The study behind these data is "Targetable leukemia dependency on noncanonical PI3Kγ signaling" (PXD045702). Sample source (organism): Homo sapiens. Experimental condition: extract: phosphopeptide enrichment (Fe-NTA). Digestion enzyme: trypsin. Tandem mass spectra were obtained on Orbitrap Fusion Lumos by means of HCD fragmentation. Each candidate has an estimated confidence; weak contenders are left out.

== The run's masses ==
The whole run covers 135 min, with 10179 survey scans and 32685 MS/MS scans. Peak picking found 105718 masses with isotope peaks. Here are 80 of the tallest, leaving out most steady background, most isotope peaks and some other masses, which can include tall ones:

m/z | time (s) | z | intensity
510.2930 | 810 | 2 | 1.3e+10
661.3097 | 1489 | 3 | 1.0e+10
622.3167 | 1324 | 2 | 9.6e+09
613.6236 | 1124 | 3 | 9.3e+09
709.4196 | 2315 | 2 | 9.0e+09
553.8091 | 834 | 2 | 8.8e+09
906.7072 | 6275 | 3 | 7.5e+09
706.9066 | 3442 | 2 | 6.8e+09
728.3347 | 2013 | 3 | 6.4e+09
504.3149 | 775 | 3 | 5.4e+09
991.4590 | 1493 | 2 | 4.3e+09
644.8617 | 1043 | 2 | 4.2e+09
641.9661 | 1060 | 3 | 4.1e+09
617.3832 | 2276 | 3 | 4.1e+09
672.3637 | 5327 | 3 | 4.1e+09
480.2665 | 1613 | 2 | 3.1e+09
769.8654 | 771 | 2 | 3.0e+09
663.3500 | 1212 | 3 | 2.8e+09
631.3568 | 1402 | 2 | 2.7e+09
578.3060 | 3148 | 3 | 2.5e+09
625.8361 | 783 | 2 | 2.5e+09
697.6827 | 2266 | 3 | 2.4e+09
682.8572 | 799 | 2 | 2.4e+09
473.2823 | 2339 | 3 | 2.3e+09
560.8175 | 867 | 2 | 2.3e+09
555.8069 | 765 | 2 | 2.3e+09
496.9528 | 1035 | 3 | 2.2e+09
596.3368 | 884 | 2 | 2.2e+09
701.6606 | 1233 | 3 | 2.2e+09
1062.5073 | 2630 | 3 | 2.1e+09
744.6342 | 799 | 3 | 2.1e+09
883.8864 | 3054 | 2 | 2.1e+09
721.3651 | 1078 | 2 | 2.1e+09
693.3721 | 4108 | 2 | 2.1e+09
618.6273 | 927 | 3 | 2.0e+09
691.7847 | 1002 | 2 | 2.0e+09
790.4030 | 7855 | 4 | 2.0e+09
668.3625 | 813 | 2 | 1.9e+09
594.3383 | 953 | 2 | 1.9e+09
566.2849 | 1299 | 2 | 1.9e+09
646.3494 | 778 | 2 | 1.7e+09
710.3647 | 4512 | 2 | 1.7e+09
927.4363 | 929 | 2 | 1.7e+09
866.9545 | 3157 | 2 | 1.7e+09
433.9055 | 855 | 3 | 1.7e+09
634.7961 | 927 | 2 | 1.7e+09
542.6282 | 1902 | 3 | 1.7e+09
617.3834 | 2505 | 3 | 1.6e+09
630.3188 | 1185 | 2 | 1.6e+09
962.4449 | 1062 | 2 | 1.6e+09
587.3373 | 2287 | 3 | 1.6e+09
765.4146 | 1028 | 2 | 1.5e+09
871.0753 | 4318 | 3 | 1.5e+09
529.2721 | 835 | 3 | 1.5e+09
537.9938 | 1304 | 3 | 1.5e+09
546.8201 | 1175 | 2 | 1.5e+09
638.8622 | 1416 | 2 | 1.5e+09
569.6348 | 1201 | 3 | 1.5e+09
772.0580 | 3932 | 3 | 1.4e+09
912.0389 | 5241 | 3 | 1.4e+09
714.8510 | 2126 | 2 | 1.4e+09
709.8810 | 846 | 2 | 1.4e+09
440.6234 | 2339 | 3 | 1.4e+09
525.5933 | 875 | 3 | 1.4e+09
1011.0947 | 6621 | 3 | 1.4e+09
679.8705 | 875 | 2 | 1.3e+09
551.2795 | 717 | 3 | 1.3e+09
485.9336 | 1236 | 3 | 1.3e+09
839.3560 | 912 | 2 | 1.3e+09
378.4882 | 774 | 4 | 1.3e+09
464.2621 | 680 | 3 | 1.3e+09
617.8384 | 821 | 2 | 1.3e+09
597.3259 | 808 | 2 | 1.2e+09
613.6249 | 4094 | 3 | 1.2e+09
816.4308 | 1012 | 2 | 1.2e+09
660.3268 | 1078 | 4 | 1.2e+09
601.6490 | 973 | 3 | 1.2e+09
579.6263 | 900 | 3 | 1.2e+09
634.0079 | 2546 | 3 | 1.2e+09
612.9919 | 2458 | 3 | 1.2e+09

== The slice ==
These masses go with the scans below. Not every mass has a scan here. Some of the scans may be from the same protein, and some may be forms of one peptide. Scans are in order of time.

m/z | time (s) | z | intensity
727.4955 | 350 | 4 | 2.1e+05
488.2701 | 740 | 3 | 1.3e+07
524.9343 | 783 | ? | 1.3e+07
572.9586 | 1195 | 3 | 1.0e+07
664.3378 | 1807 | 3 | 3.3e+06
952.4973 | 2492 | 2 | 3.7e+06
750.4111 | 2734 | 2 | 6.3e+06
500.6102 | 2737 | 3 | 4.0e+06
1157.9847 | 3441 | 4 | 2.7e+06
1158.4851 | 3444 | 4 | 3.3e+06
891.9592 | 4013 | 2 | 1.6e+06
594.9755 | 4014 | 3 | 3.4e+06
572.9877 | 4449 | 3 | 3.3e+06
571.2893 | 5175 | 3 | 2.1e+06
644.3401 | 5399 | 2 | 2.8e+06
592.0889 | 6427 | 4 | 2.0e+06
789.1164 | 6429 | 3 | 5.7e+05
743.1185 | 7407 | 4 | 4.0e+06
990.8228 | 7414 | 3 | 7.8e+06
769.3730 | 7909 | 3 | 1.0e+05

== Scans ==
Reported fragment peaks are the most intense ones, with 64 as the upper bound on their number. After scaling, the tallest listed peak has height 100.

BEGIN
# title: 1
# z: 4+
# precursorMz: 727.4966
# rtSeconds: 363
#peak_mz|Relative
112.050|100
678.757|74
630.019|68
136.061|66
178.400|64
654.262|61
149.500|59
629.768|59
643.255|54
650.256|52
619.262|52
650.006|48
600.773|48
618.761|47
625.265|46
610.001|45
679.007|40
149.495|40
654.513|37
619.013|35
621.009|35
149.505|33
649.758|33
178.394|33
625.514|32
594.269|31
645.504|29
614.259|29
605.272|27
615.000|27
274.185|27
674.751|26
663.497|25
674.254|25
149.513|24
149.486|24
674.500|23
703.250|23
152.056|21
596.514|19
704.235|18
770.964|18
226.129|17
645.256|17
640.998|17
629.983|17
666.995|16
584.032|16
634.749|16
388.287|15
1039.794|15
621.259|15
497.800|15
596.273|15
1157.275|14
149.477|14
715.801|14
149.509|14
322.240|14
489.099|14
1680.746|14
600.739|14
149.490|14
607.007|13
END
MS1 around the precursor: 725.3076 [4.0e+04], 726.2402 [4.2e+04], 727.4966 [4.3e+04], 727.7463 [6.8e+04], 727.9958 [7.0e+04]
Sequence: unassigned

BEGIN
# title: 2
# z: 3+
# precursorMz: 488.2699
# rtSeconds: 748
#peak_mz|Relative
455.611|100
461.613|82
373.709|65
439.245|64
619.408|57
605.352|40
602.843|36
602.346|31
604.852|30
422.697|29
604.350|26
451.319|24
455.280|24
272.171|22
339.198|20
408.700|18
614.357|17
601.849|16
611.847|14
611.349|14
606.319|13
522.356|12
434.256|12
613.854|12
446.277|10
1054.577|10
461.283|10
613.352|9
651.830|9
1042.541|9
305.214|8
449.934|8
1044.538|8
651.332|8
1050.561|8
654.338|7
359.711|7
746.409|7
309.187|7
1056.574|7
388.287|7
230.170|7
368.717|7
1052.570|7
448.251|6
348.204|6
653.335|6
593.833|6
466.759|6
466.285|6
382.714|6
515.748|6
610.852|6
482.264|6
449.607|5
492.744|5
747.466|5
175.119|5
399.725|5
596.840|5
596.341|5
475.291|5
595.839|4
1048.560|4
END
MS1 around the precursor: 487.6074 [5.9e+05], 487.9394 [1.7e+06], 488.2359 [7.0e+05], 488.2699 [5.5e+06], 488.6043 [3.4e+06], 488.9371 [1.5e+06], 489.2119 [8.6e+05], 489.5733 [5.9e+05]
Sequence: [TMTpro]-ESRS[Phospho]PAK[TMTpro], probability 95%
Protein: Fibrosin-1-like protein (FBRSL1, Q9HCM7)
Ions assigned: 305.214 whole tag | 339.198 b3²⁺ | 373.709 b4-H3PO4²⁺ | 422.697 b4²⁺ | 434.256 b1 | 451.319 y1 | 455.611 precursor-H3PO4³⁺ | 466.285 y6-H3PO4²⁺ | 482.264 precursor-H2O³⁺ | 522.356 y2 | 619.408 y3 | 746.409 b4-H3PO4

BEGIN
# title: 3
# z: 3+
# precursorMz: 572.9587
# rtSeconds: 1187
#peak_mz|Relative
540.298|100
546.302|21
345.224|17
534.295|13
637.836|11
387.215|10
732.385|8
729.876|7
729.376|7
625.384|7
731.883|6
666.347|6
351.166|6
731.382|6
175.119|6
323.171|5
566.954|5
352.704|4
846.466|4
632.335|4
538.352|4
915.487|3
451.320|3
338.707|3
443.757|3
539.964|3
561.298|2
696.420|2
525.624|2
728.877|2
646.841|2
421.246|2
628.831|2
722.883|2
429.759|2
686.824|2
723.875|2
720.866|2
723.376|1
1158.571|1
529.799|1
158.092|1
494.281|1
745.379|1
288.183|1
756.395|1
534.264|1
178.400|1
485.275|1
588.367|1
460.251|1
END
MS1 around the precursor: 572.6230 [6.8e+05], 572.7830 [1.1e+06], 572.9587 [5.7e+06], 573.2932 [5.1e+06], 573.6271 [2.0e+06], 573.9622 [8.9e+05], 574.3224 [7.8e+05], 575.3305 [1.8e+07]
Sequence: [TMTpro]-RNES[Phospho]LTATDGLR, probability 99%
Protein: SH3 and PX domain-containing protein 2A (SH3PXD2A, Q5TCZ1)
Ions assigned: 158.092 y1-NH3 | 175.119 y1 | 288.183 b2²⁺ | 345.224 y3 | 352.704 b3²⁺ | 387.215 b4-H3PO4²⁺ | 443.757 b5-H3PO4²⁺ | 460.251 y4 | 494.281 b6-H3PO4²⁺ | 529.799 b7-H3PO4²⁺ | 534.264 b6-H2O²⁺ | 540.298 precursor-H3PO4³⁺ | 561.298 y5 | 566.954 precursor-H2O³⁺ | 632.335 y6 | 637.836 b9-H3PO4²⁺ | 666.347 b10-H3PO4²⁺ | 686.824 b9²⁺ | 722.883 b11-H3PO4²⁺ | 846.466 y8 | 915.487 y9-H3PO4 | 1158.571 y11-H3PO4

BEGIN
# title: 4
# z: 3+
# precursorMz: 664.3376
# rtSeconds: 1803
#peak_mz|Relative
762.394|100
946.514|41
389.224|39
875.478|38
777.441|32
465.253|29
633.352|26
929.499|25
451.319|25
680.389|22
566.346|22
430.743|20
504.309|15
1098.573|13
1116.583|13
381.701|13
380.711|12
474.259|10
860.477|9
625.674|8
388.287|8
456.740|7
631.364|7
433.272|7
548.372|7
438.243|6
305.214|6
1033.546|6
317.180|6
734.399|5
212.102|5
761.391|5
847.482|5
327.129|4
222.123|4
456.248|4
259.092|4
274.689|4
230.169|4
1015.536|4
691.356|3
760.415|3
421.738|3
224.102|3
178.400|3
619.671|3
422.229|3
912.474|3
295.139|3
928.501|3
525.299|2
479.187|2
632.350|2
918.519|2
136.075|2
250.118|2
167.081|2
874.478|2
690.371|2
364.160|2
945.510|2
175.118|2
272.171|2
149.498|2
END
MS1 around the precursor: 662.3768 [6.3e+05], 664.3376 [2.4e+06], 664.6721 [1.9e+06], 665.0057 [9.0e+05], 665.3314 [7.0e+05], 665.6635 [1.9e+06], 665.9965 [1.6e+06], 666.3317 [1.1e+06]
Sequence: [TMTpro]-GAAEELAST[Phospho]PNDK[TMTpro], probability 99%
Protein: Protein FAM117A (FAM117A, Q9C073)
Ions assigned: 212.102 internal PN | 259.092 internal EE | 305.214 whole tag | 327.129 internal PND | 380.711 y4-NH3²⁺ | 389.224 y4²⁺ | 430.743 y5-H3PO4²⁺ | 433.272 b2 | 451.319 y1 | 474.259 y6-H3PO4²⁺ | 504.309 b3 | 566.346 y2 | 633.352 b4 | 680.389 y3 | 734.399 a5 | 760.415 y4-NH3 | 762.394 b5 | 777.441 y4 | 847.482 a6 | 860.477 y5-H3PO4 | 875.478 b6 | 918.519 a7 | 928.501 b7-H2O | 946.514 b7 | 1015.536 b8-H2O | 1033.546 b8 | 1116.583 b9-H3PO4

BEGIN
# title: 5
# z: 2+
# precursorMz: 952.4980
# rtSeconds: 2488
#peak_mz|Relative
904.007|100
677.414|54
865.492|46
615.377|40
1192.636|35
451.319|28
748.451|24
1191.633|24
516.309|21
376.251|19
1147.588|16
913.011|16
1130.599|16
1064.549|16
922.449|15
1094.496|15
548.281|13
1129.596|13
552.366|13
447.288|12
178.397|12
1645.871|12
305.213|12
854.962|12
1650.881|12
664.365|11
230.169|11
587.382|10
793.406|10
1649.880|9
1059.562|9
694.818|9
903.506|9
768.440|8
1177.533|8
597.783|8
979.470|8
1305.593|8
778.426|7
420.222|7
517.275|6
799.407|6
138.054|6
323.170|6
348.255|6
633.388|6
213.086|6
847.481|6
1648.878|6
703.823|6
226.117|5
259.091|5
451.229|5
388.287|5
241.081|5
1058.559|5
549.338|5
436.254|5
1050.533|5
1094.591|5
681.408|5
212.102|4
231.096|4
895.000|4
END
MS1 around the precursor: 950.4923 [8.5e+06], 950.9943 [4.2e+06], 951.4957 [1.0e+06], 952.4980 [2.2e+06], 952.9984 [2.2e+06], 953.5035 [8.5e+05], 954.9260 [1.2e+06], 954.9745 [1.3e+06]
Sequence: [TMTpro]-AAS[Phospho]VPC[Carbamidomethyl]SVAPEK[TMTpro], probability 99%
Protein: Protein FAM117A (FAM117A, Q9C073)
Ions assigned: 305.213 whole tag | 348.255 a1 | 376.251 b1 | 447.288 b2 | 451.319 y1 | 516.309 b3-H3PO4 | 615.377 b4-H3PO4 | 677.414 y3 | 748.451 y4 | 903.506 precursor-H3PO4²⁺ | 1058.559 b8-H3PO4 | 1094.591 y7 | 1129.596 b9-H3PO4 | 1130.599 b9-H3PO4 iso1 | 1191.633 y8

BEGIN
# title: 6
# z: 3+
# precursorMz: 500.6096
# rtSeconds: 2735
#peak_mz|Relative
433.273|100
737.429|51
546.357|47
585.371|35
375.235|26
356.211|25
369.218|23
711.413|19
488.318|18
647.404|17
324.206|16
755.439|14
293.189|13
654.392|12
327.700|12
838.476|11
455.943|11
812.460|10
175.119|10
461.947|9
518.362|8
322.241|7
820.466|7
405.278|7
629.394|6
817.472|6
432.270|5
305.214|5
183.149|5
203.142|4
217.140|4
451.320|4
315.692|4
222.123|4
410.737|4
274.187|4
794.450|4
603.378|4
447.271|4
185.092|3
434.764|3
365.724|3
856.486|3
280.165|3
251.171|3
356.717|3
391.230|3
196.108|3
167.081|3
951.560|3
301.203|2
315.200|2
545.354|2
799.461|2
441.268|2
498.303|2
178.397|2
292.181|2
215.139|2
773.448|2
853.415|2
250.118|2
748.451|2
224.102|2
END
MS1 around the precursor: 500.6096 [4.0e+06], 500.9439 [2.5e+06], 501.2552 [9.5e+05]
Sequence: [TMTpro]-QITTS[Phospho]PITVR, probability 99%
Protein: Serine/threonine-protein kinase LATS1 (LATS1, O95835)
Ions assigned: 175.119 y1 | 215.139 internal IT | 274.187 y2 | 293.189 y5²⁺ | 305.214 whole tag | 327.700 y6-H3PO4²⁺ | 375.235 y3 | 405.278 a1 | 433.273 b1 | 488.318 y4 | 518.362 a2 | 546.357 b2 | 585.371 y5 | 629.394 b3-H2O | 647.404 b3 | 654.392 y6-H3PO4 | 748.451 b4 | 755.439 y7-H3PO4 | 817.472 b5-H3PO4 | 853.415 y7 | 856.486 y8-H3PO4

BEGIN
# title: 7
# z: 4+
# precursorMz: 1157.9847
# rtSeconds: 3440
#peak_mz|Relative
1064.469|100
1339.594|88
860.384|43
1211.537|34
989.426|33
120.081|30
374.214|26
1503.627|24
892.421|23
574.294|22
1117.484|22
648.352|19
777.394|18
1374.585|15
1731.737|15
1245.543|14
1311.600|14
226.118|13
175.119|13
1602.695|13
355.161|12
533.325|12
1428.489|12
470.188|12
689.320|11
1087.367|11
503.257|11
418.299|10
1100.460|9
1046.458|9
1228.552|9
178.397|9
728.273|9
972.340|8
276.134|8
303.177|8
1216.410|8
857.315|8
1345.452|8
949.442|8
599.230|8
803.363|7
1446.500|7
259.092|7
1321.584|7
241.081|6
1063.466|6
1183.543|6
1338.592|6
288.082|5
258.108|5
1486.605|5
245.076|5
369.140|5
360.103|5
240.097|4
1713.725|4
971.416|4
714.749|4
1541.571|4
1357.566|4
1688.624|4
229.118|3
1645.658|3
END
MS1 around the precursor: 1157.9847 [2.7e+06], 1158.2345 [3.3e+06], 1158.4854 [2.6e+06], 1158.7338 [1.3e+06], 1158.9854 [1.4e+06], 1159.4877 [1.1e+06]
Sequence: [TMTpro]-LDDEDGDFQPQEDEEEDDEETIEVEEQQEGNDAEAQR, probability 99%
Protein: Helicase SRCAP (SRCAP, Q6ZRS2)
Ions assigned: 120.081 immonium F | 175.119 y1 | 226.118 internal QP | 229.118 internal EV | 240.097 internal QE-H2O | 241.081 internal EE-H2O | 245.076 internal DE | 258.108 internal QE | 259.092 internal EE | 276.134 internal FQ | 288.082 internal DGD | 303.177 y2 | 355.161 internal PQE | 360.103 internal DDE | 374.214 y3 | 418.299 b1 | 470.188 internal PQED | 503.257 y4 | 533.325 b2 | 574.294 y5 | 599.230 internal PQEDE | 648.352 b3 | 689.320 y6 | 728.273 internal PQEDEE | 777.394 b4 | 803.363 y7 | 860.384 y8 | 892.421 b5 | 949.442 b6 | 971.416 y9-H2O | 989.426 y9 | 1046.458 b7-H2O | 1064.469 b7 | 1100.460 y10-NH3 | 1117.484 y10 | 1183.543 a8 | 1211.537 b8 | 1245.543 y11 | 1311.600 a9 | 1321.584 b9-H2O | 1339.594 b9 | 1357.566 y12-NH3 | 1374.585 y12 | 1486.605 y13-NH3 | 1503.627 y13 | 1602.695 y14 | 1645.658 y28²⁺ | 1713.725 y15-H2O | 1731.737 y15

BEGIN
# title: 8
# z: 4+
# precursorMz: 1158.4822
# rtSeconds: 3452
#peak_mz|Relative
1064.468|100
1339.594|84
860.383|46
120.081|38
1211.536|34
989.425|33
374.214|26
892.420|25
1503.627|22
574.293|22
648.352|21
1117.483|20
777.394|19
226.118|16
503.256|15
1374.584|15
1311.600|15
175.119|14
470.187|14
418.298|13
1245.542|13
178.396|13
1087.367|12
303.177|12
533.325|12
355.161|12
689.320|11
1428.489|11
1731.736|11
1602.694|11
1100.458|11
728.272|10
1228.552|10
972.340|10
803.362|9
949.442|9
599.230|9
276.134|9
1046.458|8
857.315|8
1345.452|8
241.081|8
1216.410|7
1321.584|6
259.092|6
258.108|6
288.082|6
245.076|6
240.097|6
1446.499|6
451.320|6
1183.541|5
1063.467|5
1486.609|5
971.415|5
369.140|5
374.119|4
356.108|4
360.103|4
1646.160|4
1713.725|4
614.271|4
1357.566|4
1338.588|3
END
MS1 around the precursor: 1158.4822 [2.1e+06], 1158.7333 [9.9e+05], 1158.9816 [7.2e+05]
Sequence: [TMTpro]-LDDEDGDFQPQEDEEEDDEETIEVEEQQEGNDAEAQR picked at isotope +2, probability 75%; or [TMTpro]-LDDEDGDFQPQ[Deamidated]EDEEEDDEETIEVEEQQEGNDAEAQR picked at isotope +1, probability 20%
The 1 Da shift has two readings: isotope or deamidation.
Protein: Helicase SRCAP (SRCAP, Q6ZRS2)
Ions assigned, taking the likeliest candidate: 120.081 immonium F | 175.119 y1 | 226.118 internal QP | 240.097 internal QE-H2O | 241.081 internal EE-H2O | 245.076 internal DE | 258.108 internal QE | 259.092 internal EE | 276.134 internal FQ | 288.082 internal DGD | 303.177 y2 | 355.161 internal PQE | 356.108 internal EDE-H2O | 360.103 internal DDE | 374.119 internal EDE | 374.214 y3 | 418.298 b1 | 470.187 internal PQED | 503.256 y4 | 533.325 b2 | 574.293 y5 | 599.230 internal PQEDE | 614.271 y11-H2O²⁺ | 648.352 b3 | 689.320 y6 | 728.272 internal PQEDEE | 777.394 b4 | 803.362 y7 | 860.383 y8 | 892.420 b5 | 949.442 b6 | 971.415 y9-H2O | 989.425 y9 | 1046.458 b7-H2O | 1064.468 b7 | 1100.458 y10-NH3 | 1117.483 y10 | 1183.541 a8 | 1211.536 b8 | 1245.542 y11 | 1311.600 a9 | 1321.584 b9-H2O | 1339.594 b9 | 1357.566 y12-NH3 | 1374.584 y12 | 1486.609 y13-NH3 | 1503.627 y13 | 1602.694 y14 | 1713.725 y15-H2O | 1731.736 y15

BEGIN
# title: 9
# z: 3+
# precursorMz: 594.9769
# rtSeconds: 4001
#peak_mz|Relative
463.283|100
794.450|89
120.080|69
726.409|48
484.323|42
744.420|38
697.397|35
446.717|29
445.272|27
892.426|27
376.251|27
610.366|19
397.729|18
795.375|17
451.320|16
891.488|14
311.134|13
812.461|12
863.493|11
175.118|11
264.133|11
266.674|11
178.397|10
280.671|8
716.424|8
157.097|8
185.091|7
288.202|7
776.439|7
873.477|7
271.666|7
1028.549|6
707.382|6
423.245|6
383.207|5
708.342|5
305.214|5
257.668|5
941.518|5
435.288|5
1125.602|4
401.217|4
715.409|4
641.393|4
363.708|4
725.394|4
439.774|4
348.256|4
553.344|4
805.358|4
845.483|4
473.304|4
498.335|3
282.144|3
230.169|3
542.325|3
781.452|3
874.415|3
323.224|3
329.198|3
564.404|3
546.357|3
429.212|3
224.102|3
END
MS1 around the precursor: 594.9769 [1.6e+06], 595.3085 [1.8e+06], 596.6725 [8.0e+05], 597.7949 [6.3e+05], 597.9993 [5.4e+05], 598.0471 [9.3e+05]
Sequence: [TMTpro]-ASPPSFPSGS[Phospho]PVLR, probability 99%
Protein: Protein FAM117A (FAM117A, Q9C073)
Ions assigned: 120.080 immonium F | 157.097 internal SP-CO | 175.118 y1 | 185.091 internal SP | 264.133 internal SPP-H2O | 282.144 internal SPP | 288.202 y2 | 305.214 whole tag | 348.256 a1 | 376.251 b1 | 397.729 y8-H3PO4²⁺ | 429.212 internal PPSF | 435.288 a2 | 445.272 b2-H2O | 446.717 y8²⁺ | 463.283 b2 | 484.323 y4 | 542.325 b3-H2O | 553.344 y5-H3PO4 | 610.366 y6-H3PO4 | 697.397 y7-H3PO4 | 708.342 y6 | 716.424 a5 | 726.409 b5-H2O | 744.420 b5 | 794.450 y8-H3PO4 | 795.375 y7 | 863.493 a6 | 873.477 b6-H2O | 874.415 y8-H2O | 891.488 b6 | 892.426 y8 | 941.518 y9-H3PO4 | 1028.549 y10-H3PO4 | 1125.602 y11-H3PO4

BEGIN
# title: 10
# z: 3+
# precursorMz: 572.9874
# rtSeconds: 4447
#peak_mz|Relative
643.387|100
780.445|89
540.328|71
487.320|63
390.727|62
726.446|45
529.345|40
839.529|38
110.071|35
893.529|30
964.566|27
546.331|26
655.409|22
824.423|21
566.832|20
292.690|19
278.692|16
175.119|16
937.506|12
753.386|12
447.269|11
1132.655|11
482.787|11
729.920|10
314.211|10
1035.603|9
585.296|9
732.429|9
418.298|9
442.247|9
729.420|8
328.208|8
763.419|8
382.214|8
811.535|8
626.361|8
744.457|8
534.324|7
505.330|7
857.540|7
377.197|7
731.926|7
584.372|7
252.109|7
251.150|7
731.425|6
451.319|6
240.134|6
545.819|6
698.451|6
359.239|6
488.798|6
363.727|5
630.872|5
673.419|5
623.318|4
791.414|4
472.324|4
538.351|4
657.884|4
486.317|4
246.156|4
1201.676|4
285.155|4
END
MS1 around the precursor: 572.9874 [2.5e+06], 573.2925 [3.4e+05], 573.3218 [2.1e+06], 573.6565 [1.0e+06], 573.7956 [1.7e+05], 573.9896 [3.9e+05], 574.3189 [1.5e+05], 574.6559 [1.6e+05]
Sequence: [TMTpro]-LS[Phospho]PAALHNGLLAR, probability 99%
Protein: Fibrosin-1-like protein (FBRSL1, Q9HCM7)
Ions assigned: 110.071 immonium H | 175.119 y1 | 240.134 internal PAA | 246.156 y2 | 251.150 internal LH | 252.109 internal HN | 285.155 internal NGL | 359.239 y3 | 382.214 y7-NH3²⁺ | 390.727 y7²⁺ | 418.298 b1 | 447.269 y8²⁺ | 472.324 y4 | 482.787 y9²⁺ | 487.320 b2-H3PO4 | 488.798 b7-H3PO4²⁺ | 529.345 y5 | 540.328 precursor-H3PO4³⁺ | 545.819 b8-H3PO4²⁺ | 566.832 y11²⁺ | 584.372 b3-H3PO4 | 585.296 b2 | 623.318 b9²⁺ | 626.361 y6-NH3 | 630.872 b10-H3PO4²⁺ | 643.387 y6 | 655.409 b4-H3PO4 | 726.446 b5-H3PO4 | 753.386 b4 | 763.419 y7-NH3 | 780.445 y7 | 824.423 b5 | 839.529 b6-H3PO4 | 893.529 y8 | 937.506 b6 | 964.566 y9 | 1035.603 y10 | 1132.655 y11 | 1201.676 y12-H3PO4

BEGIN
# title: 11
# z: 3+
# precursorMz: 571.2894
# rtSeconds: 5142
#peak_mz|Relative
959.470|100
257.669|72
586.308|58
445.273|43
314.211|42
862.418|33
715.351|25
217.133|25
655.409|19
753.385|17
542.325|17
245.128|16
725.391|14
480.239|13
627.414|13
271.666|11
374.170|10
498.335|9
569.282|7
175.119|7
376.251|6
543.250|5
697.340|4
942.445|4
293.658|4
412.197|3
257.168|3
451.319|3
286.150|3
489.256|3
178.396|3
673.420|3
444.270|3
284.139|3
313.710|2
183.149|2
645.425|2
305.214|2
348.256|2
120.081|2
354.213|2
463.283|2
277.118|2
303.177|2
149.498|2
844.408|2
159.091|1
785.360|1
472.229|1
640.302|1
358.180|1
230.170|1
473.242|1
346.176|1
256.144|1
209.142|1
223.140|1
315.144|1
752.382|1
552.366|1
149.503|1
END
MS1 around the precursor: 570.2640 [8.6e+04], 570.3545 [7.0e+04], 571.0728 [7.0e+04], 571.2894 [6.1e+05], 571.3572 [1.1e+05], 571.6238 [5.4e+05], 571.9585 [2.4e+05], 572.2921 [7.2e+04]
Sequence: [TMTpro]-AS[Phospho]PLPFEPWQR, probability 99%
Protein: Protein FAM117A (FAM117A, Q9C073)
Ions assigned: 120.081 immonium F | 159.091 immonium W | 175.119 y1 | 217.133 internal PF-CO | 245.128 internal PF | 256.144 internal PW-CO | 277.118 internal FE | 284.139 internal PW | 286.150 y2-NH3 | 293.658 y4²⁺ | 303.177 y2 | 305.214 whole tag | 315.144 internal WQ | 348.256 a1 | 358.180 y5²⁺ | 374.170 internal PFE | 376.251 b1 | 412.197 internal PWQ | 445.273 b2-H3PO4 | 472.229 y3-NH3 | 480.239 y7²⁺ | 489.256 y3 | 542.325 b3-H3PO4 | 543.250 b2 | 569.282 y4-NH3 | 586.308 y4 | 640.302 b3 | 655.409 b4-H3PO4 | 697.340 y5-H2O | 715.351 y5 | 725.391 a4 | 753.385 b4 | 785.360 internal PFEPWQ | 844.408 y6-H2O | 862.418 y6 | 942.445 y7-NH3 | 959.470 y7

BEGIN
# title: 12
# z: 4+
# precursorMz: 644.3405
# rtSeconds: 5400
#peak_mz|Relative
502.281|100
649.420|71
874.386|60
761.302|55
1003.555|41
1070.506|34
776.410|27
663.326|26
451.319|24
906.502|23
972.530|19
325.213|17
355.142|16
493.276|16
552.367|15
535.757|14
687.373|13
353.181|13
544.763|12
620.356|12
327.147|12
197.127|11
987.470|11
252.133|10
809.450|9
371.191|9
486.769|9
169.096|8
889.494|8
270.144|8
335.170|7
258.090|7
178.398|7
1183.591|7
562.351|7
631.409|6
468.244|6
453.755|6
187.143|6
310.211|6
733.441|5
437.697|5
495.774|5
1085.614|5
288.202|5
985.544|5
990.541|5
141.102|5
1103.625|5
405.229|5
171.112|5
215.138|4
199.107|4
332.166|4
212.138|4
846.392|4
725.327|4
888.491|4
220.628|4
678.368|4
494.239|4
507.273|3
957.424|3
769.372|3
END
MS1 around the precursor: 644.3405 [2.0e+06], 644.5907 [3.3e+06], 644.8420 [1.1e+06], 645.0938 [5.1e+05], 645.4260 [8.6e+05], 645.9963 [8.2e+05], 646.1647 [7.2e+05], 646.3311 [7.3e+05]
Sequence: [TMTpro]-SS[Phospho]SDLITLPATTPPC[Carbamidomethyl]PTK[TMTpro], probability 50%; or [TMTpro]-SSS[Phospho]DLITLPATTPPC[Carbamidomethyl]PTK[TMTpro], probability 30%; or [TMTpro]-S[Phospho]SSDLITLPATTPPC[Carbamidomethyl]PTK[TMTpro], probability 20%
Localization is not certain.
Protein: SH3 and PX domain-containing protein 2A (SH3PXD2A, Q5TCZ1)
Ions assigned, taking the likeliest candidate: 141.102 internal PA-CO | 169.096 internal PA | 171.112 internal TP-CO | 187.143 internal IT-CO | 197.127 internal IT-H2O | 199.107 internal TP | 215.138 internal IT | 252.133 internal PAT-H2O | 258.090 internal PC[Carbamidomethyl] | 270.144 internal PAT | 325.213 y3²⁺ | 355.142 internal PPC[Carbamidomethyl] | 371.191 internal PATT | 405.229 y4²⁺ | 451.319 y1 | 453.755 y5²⁺ | 468.244 internal PATTP | 493.276 y6-H2O²⁺ | 502.281 y6²⁺ | 552.367 y2 | 631.409 y3-H2O | 649.420 y3 | 663.326 b4-H3PO4 | 678.368 y10-H2O²⁺ | 687.373 y10²⁺ | 761.302 b4 | 776.410 b5-H3PO4 | 809.450 y4 | 846.392 a5 | 874.386 b5 | 888.491 y5-H2O | 889.494 b6-H3PO4 | 906.502 y5 | 985.544 y6-H2O | 987.470 b6 | 990.541 b7-H3PO4 | 1003.555 y6 | 1070.506 b7-H2O | 1103.625 b8-H3PO4 | 1183.591 b8-H2O

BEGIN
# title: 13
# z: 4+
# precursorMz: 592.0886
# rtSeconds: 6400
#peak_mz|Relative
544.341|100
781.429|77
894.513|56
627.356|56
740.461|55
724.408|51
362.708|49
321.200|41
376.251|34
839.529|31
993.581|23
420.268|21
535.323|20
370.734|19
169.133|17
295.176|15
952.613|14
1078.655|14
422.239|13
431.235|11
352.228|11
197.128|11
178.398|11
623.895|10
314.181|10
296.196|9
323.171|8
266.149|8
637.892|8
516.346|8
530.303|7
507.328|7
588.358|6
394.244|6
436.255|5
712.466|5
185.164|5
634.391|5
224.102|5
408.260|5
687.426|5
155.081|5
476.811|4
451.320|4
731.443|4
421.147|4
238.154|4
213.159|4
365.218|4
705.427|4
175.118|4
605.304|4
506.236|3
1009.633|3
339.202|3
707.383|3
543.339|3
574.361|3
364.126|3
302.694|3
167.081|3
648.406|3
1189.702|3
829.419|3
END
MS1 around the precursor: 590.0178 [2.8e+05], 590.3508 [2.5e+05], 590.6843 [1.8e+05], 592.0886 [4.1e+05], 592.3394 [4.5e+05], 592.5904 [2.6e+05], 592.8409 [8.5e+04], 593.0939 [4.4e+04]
Sequence: [TMTpro]-APAPVVLGS[Phospho]PVVLGPPVGQAR, probability 99%
Protein: Zinc finger protein 574 (ZNF574, Q6ZN55)
Ions assigned: 155.081 internal GP | 169.133 internal PV-CO | 175.118 y1 | 185.164 internal VL-CO | 197.128 internal PV | 213.159 internal VL | 266.149 internal PAP | 296.196 internal PVV | 314.181 y6²⁺ | 362.708 y7²⁺ | 364.126 internal S[Phospho]PV | 365.218 internal PAPV | 376.251 b1 | 421.147 internal GS[Phospho]PV | 431.235 y4 | 516.346 a3 | 530.303 y5 | 544.341 b3 | 627.356 y6 | 707.383 y7-NH3 | 712.466 a5 | 724.408 y7 | 740.461 b5 | 781.429 y8 | 839.529 b6 | 894.513 y9 | 952.613 b7 | 993.581 y10 | 1009.633 b8 | 1078.655 b9-H3PO4 | 1189.702 y12

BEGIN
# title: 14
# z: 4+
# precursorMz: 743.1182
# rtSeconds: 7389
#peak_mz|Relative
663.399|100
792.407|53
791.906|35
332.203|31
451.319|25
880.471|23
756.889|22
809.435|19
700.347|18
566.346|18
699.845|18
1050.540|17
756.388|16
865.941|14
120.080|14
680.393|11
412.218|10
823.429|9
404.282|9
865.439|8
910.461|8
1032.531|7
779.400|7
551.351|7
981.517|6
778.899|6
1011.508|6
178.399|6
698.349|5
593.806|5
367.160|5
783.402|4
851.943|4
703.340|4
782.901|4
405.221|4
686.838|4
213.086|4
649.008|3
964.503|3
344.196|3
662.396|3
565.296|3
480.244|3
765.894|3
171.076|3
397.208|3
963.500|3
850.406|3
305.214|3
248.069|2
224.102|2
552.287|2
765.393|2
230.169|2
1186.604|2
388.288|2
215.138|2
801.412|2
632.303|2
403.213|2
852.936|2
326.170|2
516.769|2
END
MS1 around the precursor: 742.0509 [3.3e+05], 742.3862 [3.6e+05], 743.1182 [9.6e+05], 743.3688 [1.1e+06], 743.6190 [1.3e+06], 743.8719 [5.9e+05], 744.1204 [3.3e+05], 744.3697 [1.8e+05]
Sequence: [TMTpro]-VFEEATS[Phospho]PGPDLAFLTSC[Carbamidomethyl]PDK[TMTpro], probability 98%
Protein: Protein FAM117A (FAM117A, Q9C073)
Ions assigned: 120.080 immonium F | 213.086 internal PD | 215.138 internal LT | 248.069 internal SC[Carbamidomethyl] | 305.214 whole tag | 326.170 internal PDL | 332.203 y3²⁺ | 367.160 internal PGPD | 397.208 internal PDLA | 403.213 y4-H2O²⁺ | 404.282 b1 | 412.218 y4²⁺ | 451.319 y1 | 480.244 internal PGPDL | 551.351 b2 | 566.346 y2 | 663.399 y3 | 680.393 b3 | 809.435 b4 | 823.429 y4 | 880.471 b5 | 910.461 y5 | 981.517 b6 | 1011.508 y6 | 1050.540 b7-H3PO4

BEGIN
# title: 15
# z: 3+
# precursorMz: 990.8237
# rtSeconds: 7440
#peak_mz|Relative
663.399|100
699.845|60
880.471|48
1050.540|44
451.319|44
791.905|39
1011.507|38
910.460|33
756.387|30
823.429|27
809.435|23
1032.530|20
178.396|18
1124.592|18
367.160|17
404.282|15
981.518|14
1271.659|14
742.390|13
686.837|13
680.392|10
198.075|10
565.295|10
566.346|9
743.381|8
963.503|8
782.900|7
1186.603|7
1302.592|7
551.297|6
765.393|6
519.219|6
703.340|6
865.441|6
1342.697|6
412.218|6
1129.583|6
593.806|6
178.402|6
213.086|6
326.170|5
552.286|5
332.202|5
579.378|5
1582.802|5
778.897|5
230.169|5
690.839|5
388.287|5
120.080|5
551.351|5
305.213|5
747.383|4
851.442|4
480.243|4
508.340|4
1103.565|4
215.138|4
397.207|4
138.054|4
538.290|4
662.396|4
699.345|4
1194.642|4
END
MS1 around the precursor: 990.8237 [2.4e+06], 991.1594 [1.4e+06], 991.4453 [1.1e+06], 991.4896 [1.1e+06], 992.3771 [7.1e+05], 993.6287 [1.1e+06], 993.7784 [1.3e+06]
Sequence: [TMTpro]-VFEEATS[Phospho]PGPDLAFLTSC[Carbamidomethyl]PDK[TMTpro] picked at isotope +1, probability 99%
Protein: Protein FAM117A (FAM117A, Q9C073)
Ions assigned: 120.080 immonium F | 213.086 internal PD | 215.138 internal LT | 305.213 whole tag | 326.170 internal PDL | 332.202 y3²⁺ | 367.160 internal PGPD | 397.207 internal PDLA | 404.282 b1 | 412.218 y4²⁺ | 451.319 y1 | 480.243 internal PGPDL | 551.351 b2 | 566.346 y2 | 663.399 y3 | 680.392 b3 | 809.435 b4 | 823.429 y4 | 880.471 b5 | 910.460 y5 | 963.503 b6-H2O | 981.518 b6 | 1011.507 y6 | 1050.540 b7-H3PO4 | 1124.592 y7 | 1271.659 y8 | 1302.592 b9 | 1342.697 y9

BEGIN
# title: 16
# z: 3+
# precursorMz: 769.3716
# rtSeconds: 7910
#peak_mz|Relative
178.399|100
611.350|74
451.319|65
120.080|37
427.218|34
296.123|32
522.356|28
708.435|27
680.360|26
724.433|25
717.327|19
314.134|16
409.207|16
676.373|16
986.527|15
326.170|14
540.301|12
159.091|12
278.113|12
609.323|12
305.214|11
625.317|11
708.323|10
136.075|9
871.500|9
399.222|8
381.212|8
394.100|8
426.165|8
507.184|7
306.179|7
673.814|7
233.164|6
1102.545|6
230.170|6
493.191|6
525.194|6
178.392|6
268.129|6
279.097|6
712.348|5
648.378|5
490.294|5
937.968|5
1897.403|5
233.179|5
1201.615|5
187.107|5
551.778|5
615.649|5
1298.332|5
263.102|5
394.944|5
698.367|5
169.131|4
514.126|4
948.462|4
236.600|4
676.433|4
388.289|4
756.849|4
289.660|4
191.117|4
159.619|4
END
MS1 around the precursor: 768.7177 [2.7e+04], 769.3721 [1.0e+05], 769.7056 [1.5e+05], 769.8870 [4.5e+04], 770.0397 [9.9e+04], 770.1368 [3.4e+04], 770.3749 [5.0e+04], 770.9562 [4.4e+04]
Sequence: [Acetyl]-S[Phospho]TTLLSAFYDVDFLC[Carbamidomethyl]K[TMTpro], probability 50%; or [Acetyl]-ST[Phospho]TLLSAFYDVDFLC[Carbamidomethyl]K[TMTpro], probability 35%; or [Acetyl]-STT[Phospho]LLSAFYDVDFLC[Carbamidomethyl]K[TMTpro], probability 10%
Localization is not certain.
Protein: mRNA decay activator protein ZFP36L2 (ZFP36L2, P47974)
Ions assigned, taking the likeliest candidate: 120.080 immonium F | 136.075 immonium Y | 305.214 whole tag | 306.179 y2²⁺ | 314.134 b3-H3PO4 | 394.100 b3-H2O | 426.165 internal FYD | 427.218 b4-H3PO4 | 451.319 y1 | 493.191 internal YDVD | 507.184 b4-H2O | 525.194 b4 | 540.301 b5-H3PO4 | 611.350 y2 | 698.367 b7-H3PO4 | 724.433 y3 | 871.500 y4 | 986.527 y5

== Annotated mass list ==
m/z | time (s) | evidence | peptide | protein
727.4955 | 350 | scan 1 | not assigned | -
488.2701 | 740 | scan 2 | [TMTpro]-ESRS[Phospho]PAK[TMTpro] | FBRSL1
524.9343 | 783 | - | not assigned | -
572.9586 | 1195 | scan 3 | [TMTpro]-RNES[Phospho]LTATDGLR | SH3PXD2A
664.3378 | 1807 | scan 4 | [TMTpro]-GAAEELAST[Phospho]PNDK[TMTpro] | FAM117A
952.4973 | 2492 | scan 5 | [TMTpro]-AAS[Phospho]VPC[Carbamidomethyl]SVAPEK[TMTpro] | FAM117A
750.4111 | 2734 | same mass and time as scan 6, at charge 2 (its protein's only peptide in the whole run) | [TMTpro]-QITTS[Phospho]PITVR | LATS1 (rests on one peptide)
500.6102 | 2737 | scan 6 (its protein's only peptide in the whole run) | [TMTpro]-QITTS[Phospho]PITVR | LATS1 (rests on one peptide)
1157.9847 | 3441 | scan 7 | [TMTpro]-LDDEDGDFQPQEDEEEDDEETIEVEEQQEGNDAEAQR | SRCAP
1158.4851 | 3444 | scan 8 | [TMTpro]-LDDEDGDFQPQEDEEEDDEETIEVEEQQEGNDAEAQR picked at isotope +2 (uncertain) | SRCAP
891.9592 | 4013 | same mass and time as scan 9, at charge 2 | [TMTpro]-ASPPSFPSGS[Phospho]PVLR | FAM117A
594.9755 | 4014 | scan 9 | [TMTpro]-ASPPSFPSGS[Phospho]PVLR | FAM117A
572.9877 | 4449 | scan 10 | [TMTpro]-LS[Phospho]PAALHNGLLAR | FBRSL1
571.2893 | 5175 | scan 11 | [TMTpro]-AS[Phospho]PLPFEPWQR | FAM117A
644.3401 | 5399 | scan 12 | [TMTpro]-SS[Phospho]SDLITLPATTPPC[Carbamidomethyl]PTK[TMTpro] (site uncertain) | SH3PXD2A
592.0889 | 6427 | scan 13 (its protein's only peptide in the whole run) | [TMTpro]-APAPVVLGS[Phospho]PVVLGPPVGQAR | ZNF574 (rests on one peptide)
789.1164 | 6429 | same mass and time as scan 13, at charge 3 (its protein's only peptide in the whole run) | [TMTpro]-APAPVVLGS[Phospho]PVVLGPPVGQAR | ZNF574 (rests on one peptide)
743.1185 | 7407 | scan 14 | [TMTpro]-VFEEATS[Phospho]PGPDLAFLTSC[Carbamidomethyl]PDK[TMTpro] | FAM117A
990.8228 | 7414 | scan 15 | [TMTpro]-VFEEATS[Phospho]PGPDLAFLTSC[Carbamidomethyl]PDK[TMTpro] picked at isotope +1 | FAM117A
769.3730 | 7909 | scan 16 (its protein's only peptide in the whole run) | [Acetyl]-S[Phospho]TTLLSAFYDVDFLC[Carbamidomethyl]K[TMTpro] (site uncertain) | ZFP36L2 (rests on one peptide)

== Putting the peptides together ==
- Scans 2 and 10: 2 peptides of Fibrosin-1-like protein (FBRSL1, Q9HCM7). These scans cover residues 827-833 and 976-988 of its 1045 residues.
- Scans 3 and 12: 2 peptides of SH3 and PX domain-containing protein 2A (SH3PXD2A, Q5TCZ1). These scans cover residues 818-835 and 999-1010 of its 1133 residues.
- Scans 4, 5, 9, 11, 14 and 15: 5 peptides of Protein FAM117A (FAM117A, Q9C073). These scans cover residues 65-76, 192-205, 291-303, 349-369 and 427-437 of its 453 residues.